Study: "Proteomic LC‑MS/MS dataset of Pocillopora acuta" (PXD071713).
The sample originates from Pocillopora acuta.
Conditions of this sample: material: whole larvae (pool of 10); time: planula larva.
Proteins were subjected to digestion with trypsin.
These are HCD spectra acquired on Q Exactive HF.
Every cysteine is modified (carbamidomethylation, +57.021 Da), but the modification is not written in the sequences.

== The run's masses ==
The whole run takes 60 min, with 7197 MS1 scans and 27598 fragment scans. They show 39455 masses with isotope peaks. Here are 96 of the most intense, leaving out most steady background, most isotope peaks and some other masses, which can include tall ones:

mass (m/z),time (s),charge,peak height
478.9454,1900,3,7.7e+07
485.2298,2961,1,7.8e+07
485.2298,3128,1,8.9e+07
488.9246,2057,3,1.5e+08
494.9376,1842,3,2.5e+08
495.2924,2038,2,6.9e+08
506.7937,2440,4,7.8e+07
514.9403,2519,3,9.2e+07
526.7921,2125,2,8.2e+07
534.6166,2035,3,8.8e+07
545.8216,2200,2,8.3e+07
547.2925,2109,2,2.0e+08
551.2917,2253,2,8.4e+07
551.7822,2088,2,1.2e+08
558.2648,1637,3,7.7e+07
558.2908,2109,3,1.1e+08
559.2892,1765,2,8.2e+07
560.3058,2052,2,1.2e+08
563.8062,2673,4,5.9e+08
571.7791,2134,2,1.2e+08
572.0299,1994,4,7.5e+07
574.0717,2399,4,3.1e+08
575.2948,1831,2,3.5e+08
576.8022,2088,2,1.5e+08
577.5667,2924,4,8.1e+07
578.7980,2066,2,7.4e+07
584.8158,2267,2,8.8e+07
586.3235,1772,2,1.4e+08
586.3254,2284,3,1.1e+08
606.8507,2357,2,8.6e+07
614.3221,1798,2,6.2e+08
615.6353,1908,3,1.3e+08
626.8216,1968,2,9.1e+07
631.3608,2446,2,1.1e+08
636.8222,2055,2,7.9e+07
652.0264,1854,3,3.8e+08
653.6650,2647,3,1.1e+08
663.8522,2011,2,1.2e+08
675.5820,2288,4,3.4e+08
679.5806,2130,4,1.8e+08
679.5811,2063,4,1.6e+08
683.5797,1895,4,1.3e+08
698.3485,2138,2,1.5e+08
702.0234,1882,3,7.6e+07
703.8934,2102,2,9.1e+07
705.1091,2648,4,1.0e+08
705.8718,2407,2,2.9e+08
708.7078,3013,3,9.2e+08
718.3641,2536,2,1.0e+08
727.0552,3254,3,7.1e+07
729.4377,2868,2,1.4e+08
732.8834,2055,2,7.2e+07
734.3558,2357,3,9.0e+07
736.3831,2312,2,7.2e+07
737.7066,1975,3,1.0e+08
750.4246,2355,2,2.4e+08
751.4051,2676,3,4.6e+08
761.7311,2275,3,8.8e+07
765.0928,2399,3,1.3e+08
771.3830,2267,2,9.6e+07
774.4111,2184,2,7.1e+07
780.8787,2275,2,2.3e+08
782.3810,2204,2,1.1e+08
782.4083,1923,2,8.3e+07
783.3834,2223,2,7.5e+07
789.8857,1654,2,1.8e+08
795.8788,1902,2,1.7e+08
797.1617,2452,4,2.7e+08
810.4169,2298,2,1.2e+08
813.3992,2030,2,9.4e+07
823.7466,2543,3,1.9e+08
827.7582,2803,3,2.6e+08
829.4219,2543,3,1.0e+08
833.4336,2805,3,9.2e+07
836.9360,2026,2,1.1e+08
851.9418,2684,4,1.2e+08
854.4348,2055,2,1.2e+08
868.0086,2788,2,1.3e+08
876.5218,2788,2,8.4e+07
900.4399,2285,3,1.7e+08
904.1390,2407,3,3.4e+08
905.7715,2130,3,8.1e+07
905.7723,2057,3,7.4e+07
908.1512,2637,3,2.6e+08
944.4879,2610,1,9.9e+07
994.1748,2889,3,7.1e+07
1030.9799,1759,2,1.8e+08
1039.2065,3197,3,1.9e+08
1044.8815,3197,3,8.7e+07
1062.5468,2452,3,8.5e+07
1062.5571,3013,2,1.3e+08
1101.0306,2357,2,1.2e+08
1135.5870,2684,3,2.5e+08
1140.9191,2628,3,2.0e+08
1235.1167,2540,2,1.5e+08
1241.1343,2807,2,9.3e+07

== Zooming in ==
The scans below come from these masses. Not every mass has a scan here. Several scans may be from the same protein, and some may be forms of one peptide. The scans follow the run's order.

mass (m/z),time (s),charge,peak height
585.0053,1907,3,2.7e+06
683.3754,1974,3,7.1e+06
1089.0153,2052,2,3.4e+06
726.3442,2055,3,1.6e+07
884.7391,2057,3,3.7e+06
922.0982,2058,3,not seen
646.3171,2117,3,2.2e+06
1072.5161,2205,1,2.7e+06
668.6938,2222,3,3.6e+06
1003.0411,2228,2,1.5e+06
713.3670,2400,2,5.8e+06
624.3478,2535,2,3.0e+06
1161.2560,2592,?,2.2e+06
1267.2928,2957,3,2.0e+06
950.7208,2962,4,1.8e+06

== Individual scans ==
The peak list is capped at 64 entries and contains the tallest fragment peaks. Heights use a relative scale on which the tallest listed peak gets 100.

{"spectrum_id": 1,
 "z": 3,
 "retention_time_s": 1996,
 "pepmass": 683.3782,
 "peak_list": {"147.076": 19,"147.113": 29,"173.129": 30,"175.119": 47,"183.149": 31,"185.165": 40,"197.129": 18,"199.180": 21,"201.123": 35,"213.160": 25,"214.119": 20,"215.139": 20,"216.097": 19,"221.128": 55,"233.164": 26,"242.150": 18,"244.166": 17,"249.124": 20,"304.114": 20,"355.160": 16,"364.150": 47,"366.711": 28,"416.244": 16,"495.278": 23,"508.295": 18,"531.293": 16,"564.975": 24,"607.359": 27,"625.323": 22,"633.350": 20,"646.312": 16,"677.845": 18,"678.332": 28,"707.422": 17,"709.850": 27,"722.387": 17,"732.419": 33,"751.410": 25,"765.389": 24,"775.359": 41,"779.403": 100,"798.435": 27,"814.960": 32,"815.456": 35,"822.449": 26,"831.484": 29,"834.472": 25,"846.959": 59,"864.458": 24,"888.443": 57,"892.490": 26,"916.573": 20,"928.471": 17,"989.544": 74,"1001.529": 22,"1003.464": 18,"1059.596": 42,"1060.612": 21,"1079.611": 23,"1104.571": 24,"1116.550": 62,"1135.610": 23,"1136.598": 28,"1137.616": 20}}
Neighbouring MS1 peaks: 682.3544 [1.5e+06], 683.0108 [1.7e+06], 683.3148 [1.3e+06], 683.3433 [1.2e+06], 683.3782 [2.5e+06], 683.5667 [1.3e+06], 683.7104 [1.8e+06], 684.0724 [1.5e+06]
Proposed sequence: KPGHNVVVLDPIGDVYAVR - very high
Peak identities:
  175.119 y(1)
  366.711 b(7) 2+
  416.244 b(8) 2+
  495.278 y(9) 2+
  508.295 y(4)
  607.359 y(5)
  633.350 b(6)
  722.387 y(6)
  732.419 b(7)
  779.403 y(7)
  814.960 y(15) 2+
  815.456 y(15) 2+ isotope
  831.484 b(8)
  892.490 y(8)
  989.544 y(9)
  1059.596 b(10)
  1104.571 y(10)

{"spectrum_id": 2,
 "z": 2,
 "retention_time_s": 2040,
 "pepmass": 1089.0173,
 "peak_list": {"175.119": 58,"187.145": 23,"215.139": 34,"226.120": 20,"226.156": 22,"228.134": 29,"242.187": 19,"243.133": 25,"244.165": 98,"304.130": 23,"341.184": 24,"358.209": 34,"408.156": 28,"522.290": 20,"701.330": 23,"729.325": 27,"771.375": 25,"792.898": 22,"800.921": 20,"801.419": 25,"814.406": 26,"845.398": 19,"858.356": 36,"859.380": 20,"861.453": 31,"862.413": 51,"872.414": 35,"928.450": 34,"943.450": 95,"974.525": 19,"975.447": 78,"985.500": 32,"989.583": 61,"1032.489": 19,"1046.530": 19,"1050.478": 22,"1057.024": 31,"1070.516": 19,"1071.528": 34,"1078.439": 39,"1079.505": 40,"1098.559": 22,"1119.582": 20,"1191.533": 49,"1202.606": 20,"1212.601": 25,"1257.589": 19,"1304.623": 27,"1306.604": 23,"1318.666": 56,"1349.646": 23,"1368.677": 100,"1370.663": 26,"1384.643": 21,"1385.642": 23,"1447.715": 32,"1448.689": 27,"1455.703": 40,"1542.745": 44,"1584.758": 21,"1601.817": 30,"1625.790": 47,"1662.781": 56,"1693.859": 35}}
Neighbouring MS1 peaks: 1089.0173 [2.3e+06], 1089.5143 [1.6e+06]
Proposed sequence: INPYM[Oxidation]SSPCHIEMILAER - very high
Peak identities:
  175.119 y(1)
  228.134 b(2)
  408.156 int. PYM[Oxidation]
  845.398 y(14) 2+
  861.453 y(7)
  943.450 y(16)-CH4SO 2+
  974.525 y(8)
  975.447 y(16) 2+
  1032.489 y(17) 2+
  1368.677 y(11)
  1455.703 y(12)
  1542.745 y(13)
Probable co-eluting peptide: FLDDTHEGYIITSYYNPK (2+, m/z 1088.51): y(2) 244.165, y(3) 358.209, b(6) 729.325, y(7) 872.414, y(8) 985.500, b(10) 1191.533, b(11) 1304.623, y(11) 1318.666, y(12) 1447.715

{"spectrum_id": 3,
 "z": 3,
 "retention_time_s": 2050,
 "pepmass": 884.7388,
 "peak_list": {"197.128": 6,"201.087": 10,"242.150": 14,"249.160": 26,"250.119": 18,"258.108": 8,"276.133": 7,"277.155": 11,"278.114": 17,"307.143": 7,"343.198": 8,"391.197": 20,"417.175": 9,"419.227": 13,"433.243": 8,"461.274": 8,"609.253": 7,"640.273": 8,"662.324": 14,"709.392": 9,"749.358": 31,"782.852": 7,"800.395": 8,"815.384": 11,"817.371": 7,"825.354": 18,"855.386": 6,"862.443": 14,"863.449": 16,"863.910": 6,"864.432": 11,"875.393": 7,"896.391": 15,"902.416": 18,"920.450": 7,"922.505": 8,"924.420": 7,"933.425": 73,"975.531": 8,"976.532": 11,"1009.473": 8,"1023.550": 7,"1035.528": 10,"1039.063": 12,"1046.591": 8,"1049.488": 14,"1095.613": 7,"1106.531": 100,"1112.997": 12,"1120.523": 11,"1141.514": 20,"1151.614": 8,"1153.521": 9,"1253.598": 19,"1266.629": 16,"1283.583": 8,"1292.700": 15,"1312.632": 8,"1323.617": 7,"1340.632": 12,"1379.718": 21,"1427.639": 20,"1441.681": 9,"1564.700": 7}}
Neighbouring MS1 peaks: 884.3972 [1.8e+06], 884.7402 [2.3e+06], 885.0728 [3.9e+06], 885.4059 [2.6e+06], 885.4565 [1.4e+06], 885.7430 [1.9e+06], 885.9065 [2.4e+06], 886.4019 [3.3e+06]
Proposed sequence: LGAEGPFDPGFHGSYAFSGCTGPAPR - high
Peak identities:
  242.150 b(3)
  258.108 int. GAE
  417.175 int. GPFD
  782.852 y(15) 2+
  815.384 y(8)
  902.416 y(9)
  924.420 y(18)-H2O 2+
  933.425 y(18) 2+
  1049.488 y(10)
  1112.997 y(21) 2+
  1120.523 y(11)
  1141.514 y(22) 2+
  1283.583 y(12)
  1427.639 y(14)
  1564.700 y(15)

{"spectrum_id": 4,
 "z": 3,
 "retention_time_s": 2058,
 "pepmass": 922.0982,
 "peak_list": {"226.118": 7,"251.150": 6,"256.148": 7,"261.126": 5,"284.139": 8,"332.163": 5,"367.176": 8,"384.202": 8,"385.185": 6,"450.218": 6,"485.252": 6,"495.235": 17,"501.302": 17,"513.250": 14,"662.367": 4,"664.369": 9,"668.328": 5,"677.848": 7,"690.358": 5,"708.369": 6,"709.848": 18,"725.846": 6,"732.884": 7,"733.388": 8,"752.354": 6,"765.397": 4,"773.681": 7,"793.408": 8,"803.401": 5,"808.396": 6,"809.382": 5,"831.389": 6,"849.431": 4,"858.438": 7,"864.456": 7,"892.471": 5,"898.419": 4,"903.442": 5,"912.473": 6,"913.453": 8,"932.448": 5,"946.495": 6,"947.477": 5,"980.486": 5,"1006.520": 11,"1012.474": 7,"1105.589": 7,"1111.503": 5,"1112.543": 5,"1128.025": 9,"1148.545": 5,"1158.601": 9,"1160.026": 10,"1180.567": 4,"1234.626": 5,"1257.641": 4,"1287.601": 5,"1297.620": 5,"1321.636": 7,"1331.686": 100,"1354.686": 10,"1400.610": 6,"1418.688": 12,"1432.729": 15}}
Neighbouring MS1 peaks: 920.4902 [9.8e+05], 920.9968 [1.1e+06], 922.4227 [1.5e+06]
Proposed sequence: YPALPPM[Oxidation]DAEETEELEELREETR picked at isotope +1 - low
Peak identities:
  261.126 b(2)
  332.163 b(3)
  690.358 y(5)
  1111.503 y(18) 2+
  1128.025 y(19)-CH4SO 2+
  1160.026 y(19) 2+

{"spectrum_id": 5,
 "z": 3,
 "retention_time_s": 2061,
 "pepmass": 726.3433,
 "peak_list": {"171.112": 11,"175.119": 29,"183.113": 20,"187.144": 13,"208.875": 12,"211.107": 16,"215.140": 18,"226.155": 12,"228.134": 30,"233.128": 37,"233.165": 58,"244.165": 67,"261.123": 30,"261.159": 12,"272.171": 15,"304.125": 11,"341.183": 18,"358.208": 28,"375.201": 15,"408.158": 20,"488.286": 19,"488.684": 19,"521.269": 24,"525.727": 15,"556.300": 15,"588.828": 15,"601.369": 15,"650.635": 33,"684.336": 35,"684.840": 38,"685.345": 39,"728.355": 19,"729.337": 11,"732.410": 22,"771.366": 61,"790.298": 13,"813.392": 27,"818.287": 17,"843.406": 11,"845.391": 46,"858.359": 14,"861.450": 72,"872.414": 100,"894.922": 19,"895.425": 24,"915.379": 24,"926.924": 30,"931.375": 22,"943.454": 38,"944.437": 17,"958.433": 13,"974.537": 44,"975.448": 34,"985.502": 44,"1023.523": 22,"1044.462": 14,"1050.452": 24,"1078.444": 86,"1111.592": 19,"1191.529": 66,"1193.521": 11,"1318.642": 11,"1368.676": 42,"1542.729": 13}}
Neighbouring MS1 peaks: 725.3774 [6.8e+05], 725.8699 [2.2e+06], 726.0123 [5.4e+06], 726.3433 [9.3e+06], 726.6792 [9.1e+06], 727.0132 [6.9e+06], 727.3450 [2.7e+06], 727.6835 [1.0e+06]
The same neutral mass as scan 2, in a different charge state and at about the same time. Shared peaks include that scan's b(2), y(1), y(7), y(8), y(11), y(13) and y(16) 2+.
Proposed sequence: INPYM[Oxidation]SSPCHIEMILAER - very high
Peak identities:
  175.119 y(1)
  211.107 b(2)-NH3
  228.134 b(2)
  375.201 y(3)
  408.158 int. PYM[Oxidation]
  488.286 y(4)
  556.300 y(9) 2+
  601.369 y(5)
  650.635 y(16) 3+
  684.840 y(11) 2+
  685.345 y(11) 2+ isotope
  728.355 y(12) 2+
  732.410 y(6)
  845.391 b(14) 2+
  861.450 y(7)
  894.922 y(15)-CH4SO 2+
  895.425 y(15)-CH4SO 2+ isotope
  926.924 y(15) 2+
  943.454 y(16)-CH4SO 2+
  974.537 y(8)
  975.448 y(16) 2+
  1111.592 y(9)
  1368.676 y(11)
  1542.729 y(13)

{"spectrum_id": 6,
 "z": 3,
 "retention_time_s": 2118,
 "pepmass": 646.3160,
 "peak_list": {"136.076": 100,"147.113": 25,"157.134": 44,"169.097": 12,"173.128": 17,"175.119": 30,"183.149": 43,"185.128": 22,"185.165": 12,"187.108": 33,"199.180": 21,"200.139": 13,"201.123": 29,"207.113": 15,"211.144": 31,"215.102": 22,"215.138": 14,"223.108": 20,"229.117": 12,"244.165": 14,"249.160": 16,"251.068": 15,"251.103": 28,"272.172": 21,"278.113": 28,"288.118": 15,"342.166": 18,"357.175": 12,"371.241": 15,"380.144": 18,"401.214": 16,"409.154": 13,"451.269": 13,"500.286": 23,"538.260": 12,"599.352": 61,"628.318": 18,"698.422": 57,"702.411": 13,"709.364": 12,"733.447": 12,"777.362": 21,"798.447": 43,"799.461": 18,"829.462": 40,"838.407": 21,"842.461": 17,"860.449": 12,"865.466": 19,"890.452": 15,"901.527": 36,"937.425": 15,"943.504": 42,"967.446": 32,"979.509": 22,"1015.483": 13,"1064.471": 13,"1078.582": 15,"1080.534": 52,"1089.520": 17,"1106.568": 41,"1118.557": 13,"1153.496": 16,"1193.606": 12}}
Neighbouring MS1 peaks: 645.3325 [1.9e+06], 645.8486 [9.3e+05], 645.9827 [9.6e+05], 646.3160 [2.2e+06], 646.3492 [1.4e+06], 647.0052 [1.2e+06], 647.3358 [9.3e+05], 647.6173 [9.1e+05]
Proposed sequence: QALQDLLSEYM[Oxidation]NHATGK picked at isotope +2 - very low
Peak identities:
  136.076 immonium Y
  147.113 y(1)
  187.108 y(2)-NH3
  538.260 b(5)-H2O
  937.425 y(8)
  1153.496 y(10)

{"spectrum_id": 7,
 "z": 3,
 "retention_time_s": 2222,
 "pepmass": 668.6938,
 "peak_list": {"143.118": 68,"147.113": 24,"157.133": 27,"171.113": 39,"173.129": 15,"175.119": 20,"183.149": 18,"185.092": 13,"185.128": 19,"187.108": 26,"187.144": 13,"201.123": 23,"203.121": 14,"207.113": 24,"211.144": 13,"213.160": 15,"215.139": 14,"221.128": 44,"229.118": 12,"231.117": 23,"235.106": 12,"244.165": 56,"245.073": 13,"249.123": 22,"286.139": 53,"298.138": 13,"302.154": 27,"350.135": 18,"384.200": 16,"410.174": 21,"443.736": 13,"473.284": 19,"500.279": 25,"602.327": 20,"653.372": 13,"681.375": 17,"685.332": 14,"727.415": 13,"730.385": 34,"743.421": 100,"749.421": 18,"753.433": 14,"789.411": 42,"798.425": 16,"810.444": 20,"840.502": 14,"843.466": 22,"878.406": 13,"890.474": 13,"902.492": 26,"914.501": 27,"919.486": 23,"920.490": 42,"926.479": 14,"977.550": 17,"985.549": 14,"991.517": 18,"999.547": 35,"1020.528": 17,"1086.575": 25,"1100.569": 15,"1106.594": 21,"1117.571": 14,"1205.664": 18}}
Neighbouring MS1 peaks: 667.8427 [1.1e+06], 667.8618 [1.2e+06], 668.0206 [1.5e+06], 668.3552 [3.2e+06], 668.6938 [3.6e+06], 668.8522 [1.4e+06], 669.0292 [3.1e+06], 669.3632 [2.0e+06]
Proposed sequence: GLDVDSLVVEHIQVNAAPK - very high
Peak identities:
  143.118 a(2)
  147.113 y(1)
  171.113 b(2)
  244.165 y(2)
  286.139 b(3)
  500.279 y(5)
  727.415 y(7)
  810.444 y(15) 2+
  920.490 b(18)-H2O 2+
  977.550 y(9)
  1106.594 y(10)
  1205.664 y(11)

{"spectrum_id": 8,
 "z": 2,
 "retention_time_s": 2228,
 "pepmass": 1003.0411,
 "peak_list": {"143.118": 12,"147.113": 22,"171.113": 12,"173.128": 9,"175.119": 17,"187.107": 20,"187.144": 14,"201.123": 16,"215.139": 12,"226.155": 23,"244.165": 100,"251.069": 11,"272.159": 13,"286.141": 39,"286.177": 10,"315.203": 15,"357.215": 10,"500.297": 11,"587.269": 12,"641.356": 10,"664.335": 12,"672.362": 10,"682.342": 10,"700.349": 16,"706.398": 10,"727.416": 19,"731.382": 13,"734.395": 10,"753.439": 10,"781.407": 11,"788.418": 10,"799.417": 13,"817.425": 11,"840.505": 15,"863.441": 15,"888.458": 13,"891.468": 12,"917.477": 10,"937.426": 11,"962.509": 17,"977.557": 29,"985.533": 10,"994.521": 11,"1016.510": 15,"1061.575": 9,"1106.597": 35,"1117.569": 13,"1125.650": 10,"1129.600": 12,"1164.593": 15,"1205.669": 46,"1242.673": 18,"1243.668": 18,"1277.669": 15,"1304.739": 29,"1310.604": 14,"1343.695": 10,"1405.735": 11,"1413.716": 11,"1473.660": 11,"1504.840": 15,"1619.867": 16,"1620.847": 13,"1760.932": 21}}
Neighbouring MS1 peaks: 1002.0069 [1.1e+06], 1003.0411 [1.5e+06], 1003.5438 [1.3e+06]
Proposed sequence: GLDVDSLVVEHIQVNAAPK picked at isotope +1 - very high
Peak identities:
  143.118 a(2)
  147.113 y(1)
  171.113 b(2)
  173.128 int. SL-CO
  201.123 int. SL
  226.155 y(2)-H2O
  244.165 y(2)
  286.141 b(3)
  315.203 y(3)
  587.269 b(6)
  672.362 a(7)
  682.342 b(7)-H2O
  700.349 b(7)
  727.416 y(7)
  781.407 b(8)-H2O
  799.417 b(8)
  840.505 y(8)
  917.477 y(17) 2+
  977.557 y(9)
  1106.597 y(10)
  1164.593 b(11)
  1205.669 y(11)
  1277.669 b(12)
  1304.739 y(12)
  1405.735 b(13)
  1504.840 y(14)
  1619.867 y(15)
  1760.932 b(17)

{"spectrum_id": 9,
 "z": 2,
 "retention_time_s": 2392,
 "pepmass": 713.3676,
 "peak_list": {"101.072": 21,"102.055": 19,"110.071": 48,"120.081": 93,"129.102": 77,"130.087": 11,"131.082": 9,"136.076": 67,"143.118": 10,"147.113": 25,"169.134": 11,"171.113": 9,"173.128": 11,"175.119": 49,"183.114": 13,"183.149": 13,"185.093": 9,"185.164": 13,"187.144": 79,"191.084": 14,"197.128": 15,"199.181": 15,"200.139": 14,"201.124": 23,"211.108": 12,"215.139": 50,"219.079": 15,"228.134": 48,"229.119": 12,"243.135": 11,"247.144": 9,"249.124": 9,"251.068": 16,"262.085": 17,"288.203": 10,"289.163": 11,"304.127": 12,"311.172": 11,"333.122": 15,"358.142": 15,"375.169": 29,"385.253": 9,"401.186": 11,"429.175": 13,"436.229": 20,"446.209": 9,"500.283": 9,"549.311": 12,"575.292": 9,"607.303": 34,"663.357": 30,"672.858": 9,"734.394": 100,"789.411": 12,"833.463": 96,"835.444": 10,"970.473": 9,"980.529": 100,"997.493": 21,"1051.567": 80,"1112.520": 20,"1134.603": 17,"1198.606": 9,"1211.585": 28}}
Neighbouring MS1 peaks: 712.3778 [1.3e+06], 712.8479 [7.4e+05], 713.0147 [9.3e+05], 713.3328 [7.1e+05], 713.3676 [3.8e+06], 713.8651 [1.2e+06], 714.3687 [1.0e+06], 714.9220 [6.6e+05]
Proposed sequence: LNM[Oxidation]AFVANLFNR - very high
Peak identities:
  120.081 immonium F
  143.118 int. VA-CO
  171.113 int. VA
  175.119 y(1)
  191.084 int. M[Oxidation]A-CO
  200.139 a(2)
  211.108 b(2)-NH3
  219.079 int. M[Oxidation]A
  228.134 b(2)
  247.144 int. FV
  262.085 int. NM[Oxidation]
  289.163 y(2)
  311.172 b(3)-CH4SO
  333.122 int. NM[Oxidation]A
  358.142 b(3)-NH3
  375.169 b(3)
  436.229 y(3)
  446.209 b(4)
  549.311 y(4)
  663.357 y(5)
  734.394 y(6)
  833.463 y(7)
  980.529 y(8)
  1051.567 y(9)
  1134.603 y(10)-CH4SO
  1198.606 y(10)

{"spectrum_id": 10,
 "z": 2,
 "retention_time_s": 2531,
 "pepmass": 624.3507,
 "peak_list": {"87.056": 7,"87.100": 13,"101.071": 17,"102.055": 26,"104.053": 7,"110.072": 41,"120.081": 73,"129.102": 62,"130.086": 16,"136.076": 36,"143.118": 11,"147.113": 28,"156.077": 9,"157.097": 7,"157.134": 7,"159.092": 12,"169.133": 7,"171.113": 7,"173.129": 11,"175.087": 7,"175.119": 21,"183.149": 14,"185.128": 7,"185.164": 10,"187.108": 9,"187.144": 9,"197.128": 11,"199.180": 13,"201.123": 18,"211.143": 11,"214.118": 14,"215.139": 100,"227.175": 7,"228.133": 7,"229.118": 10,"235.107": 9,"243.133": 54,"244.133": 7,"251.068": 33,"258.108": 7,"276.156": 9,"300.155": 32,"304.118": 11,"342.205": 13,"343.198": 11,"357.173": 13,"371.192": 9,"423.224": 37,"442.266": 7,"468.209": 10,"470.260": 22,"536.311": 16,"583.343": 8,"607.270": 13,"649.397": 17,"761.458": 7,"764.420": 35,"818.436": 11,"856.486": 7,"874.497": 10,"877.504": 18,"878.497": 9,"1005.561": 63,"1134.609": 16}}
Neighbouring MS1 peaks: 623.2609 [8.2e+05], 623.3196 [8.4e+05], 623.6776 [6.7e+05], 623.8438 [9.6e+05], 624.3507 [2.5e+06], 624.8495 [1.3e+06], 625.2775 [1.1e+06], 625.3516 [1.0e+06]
Proposed sequence: LEGAIDLIFEK - very high
Peak identities:
  102.055 immonium E
  120.081 immonium F
  129.102 y(1)-H2O
  130.086 y(1)-NH3
  147.113 y(1)
  157.134 int. AI-CO
  185.128 int. AI
  199.180 int. LI-CO
  201.123 int. ID-CO
  215.139 a(2)
  227.175 int. LI
  229.118 int. ID
  243.133 b(2)
  258.108 int. EGA
  276.156 y(2)
  300.155 b(3)
  342.205 int. IDL
  343.198 a(4)
  371.192 b(4)
  423.224 y(3)
  536.311 y(4)
  649.397 y(5)
  764.420 y(6)
  877.504 y(7)
  1005.561 y(9)
  1134.609 y(10)

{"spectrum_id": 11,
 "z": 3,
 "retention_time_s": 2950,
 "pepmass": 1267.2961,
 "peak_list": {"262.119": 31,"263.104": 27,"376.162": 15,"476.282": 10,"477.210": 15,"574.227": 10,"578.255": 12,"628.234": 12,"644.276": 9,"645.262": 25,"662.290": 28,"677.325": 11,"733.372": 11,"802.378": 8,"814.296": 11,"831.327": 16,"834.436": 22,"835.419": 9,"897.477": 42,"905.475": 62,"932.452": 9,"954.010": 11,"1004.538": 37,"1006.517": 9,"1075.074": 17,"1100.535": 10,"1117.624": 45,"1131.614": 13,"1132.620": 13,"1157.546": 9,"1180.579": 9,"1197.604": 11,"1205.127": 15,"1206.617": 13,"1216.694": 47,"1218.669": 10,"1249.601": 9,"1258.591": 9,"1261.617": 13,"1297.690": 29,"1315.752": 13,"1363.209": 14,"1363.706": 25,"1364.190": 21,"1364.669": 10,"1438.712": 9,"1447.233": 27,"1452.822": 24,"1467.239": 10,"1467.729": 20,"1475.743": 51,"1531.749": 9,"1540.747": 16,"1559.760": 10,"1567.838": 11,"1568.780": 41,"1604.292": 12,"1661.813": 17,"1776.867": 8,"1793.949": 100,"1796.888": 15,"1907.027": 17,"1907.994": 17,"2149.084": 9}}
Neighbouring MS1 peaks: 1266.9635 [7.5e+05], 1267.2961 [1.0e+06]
Proposed sequence: NFNTNAGEGPAMGQFLNQLPEDHVVLVATQELTSR picked at isotope +2 - very high
Peak identities:
  262.119 b(2)
  376.162 b(3)
  476.282 y(4)
  477.210 b(4)
  574.227 b(5)-NH3
  578.255 int. PEDHV
  644.276 b(6)-H2O
  645.262 b(6)-NH3
  662.290 b(6)
  677.325 int. PEDHVV
  733.372 y(6)
  831.327 b(8)-NH3
  834.436 y(7)
  897.477 y(16) 2+
  905.475 y(8)
  954.010 y(17) 2+
  1004.538 y(9)
  1075.074 y(19) 2+
  1117.624 y(10)
  1131.614 y(20) 2+
  1205.127 y(21) 2+
  1216.694 y(11)
  1297.690 y(23) 2+
  1315.752 y(12)
  1363.209 y(24) 2+
  1363.706 y(24) 2+ isotope
  1438.712 b(27)-NH3 2+
  1447.233 y(26) 2+
  1452.822 y(13)
  1467.239 y(27)-NH3 2+
  1467.729 y(27)-NH3 2+ isotope
  1475.743 y(27) 2+
  1531.749 y(28)-NH3 2+
  1559.760 y(29)-H2O 2+
  1567.838 y(14)
  1568.780 y(29) 2+
  1604.292 y(30) 2+
  1661.813 b(31) 2+
  1793.949 y(16)
  1907.027 y(17)
  2149.084 y(19)

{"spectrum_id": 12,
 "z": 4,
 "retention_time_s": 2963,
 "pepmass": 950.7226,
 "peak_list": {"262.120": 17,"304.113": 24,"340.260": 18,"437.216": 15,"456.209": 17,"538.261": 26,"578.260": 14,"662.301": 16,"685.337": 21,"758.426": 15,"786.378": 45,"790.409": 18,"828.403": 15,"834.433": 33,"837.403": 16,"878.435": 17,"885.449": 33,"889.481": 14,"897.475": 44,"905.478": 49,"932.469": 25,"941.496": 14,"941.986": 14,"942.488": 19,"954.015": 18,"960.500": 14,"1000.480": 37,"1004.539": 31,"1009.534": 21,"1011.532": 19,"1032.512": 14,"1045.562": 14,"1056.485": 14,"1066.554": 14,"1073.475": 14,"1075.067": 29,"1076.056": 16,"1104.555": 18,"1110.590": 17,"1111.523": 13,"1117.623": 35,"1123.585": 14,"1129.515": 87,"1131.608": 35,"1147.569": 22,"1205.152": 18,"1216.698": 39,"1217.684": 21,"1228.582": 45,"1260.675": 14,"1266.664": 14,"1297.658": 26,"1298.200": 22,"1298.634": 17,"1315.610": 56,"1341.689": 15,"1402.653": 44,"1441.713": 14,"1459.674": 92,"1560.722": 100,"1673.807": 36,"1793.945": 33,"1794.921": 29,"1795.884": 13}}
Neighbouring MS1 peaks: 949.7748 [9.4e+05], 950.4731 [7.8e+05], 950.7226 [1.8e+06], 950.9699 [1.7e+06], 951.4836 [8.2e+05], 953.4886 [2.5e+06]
Proposed sequence: NFNTNAGEGPAMGQFLNQLPEDHVVLVATQELTSR picked at isotope +2 - high
Peak identities:
  262.120 b(2)
  578.260 int. PEDHV
  662.301 b(6)
  834.433 y(7)
  897.475 y(16) 2+
  905.478 y(8)
  954.015 y(17) 2+
  1004.539 y(9)
  1009.534 y(18)-NH3 2+
  1066.554 y(19)-NH3 2+
  1073.475 b(11)
  1075.067 y(19) 2+
  1117.623 y(10)
  1131.608 y(20) 2+
  1205.152 y(21) 2+
  1216.698 y(11)
  1260.675 y(22)-NH3 2+
  1793.945 y(16)

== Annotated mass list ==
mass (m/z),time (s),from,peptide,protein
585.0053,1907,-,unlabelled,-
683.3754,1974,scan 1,KPGHNVVVLDPIGDVYAVR,ILEI/PANDER domain-containing protein (A0A3M6URZ4)
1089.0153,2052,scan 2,INPYM[Oxidation]SSPCHIEMILAER,Large ribosomal subunit protein uL22 (A0A3M6TVF2)
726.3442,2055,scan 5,INPYM[Oxidation]SSPCHIEMILAER,Large ribosomal subunit protein uL22 (A0A3M6TVF2)
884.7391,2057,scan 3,LGAEGPFDPGFHGSYAFSGCTGPAPR,ILEI/PANDER domain-containing protein (A0A3M6URZ4)
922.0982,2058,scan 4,YPALPPM[Oxidation]DAEETEELEELREETR picked at isotope +1 (uncertain),"Plastin-2 (A0A3M6TVE8), if the peptide is right"
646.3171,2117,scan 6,QALQDLLSEYM[Oxidation]NHATGK picked at isotope +2 (only a guess),"ILEI/PANDER domain-containing protein (A0A3M6URZ4), if the peptide is right"
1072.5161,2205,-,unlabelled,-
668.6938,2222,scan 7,GLDVDSLVVEHIQVNAAPK,Large ribosomal subunit protein uL22 (A0A3M6TVF2)
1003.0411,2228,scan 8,GLDVDSLVVEHIQVNAAPK picked at isotope +1,Large ribosomal subunit protein uL22 (A0A3M6TVF2)
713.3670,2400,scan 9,LNM[Oxidation]AFVANLFNR,Plastin-2 (A0A3M6TVE8)
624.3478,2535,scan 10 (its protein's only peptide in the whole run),LEGAIDLIFEK,MI domain-containing protein (A0A3M6U6M2) (rests on one peptide)
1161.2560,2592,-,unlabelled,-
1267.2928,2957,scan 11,NFNTNAGEGPAMGQFLNQLPEDHVVLVATQELTSR picked at isotope +2,ILEI/PANDER domain-containing protein (A0A3M6URZ4)
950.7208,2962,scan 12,NFNTNAGEGPAMGQFLNQLPEDHVVLVATQELTSR picked at isotope +2,ILEI/PANDER domain-containing protein (A0A3M6URZ4)

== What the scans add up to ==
- Scans 1, 3, 11 and 12: 3 peptides of ILEI/PANDER domain-containing protein (pdam_00008832, A0A3M6URZ4, Pocillopora damicornis). These scans cover residues 650-703 and 719-744 of its 1215 residues. Scan 6 may belong here too.
- Scans 2, 5, 7 and 8: 2 peptides of Large ribosomal subunit protein uL22 (pdam_00000771, A0A3M6TVF2, Pocillopora damicornis). These scans cover residues 108-126 and 138-155 of its 185 residues.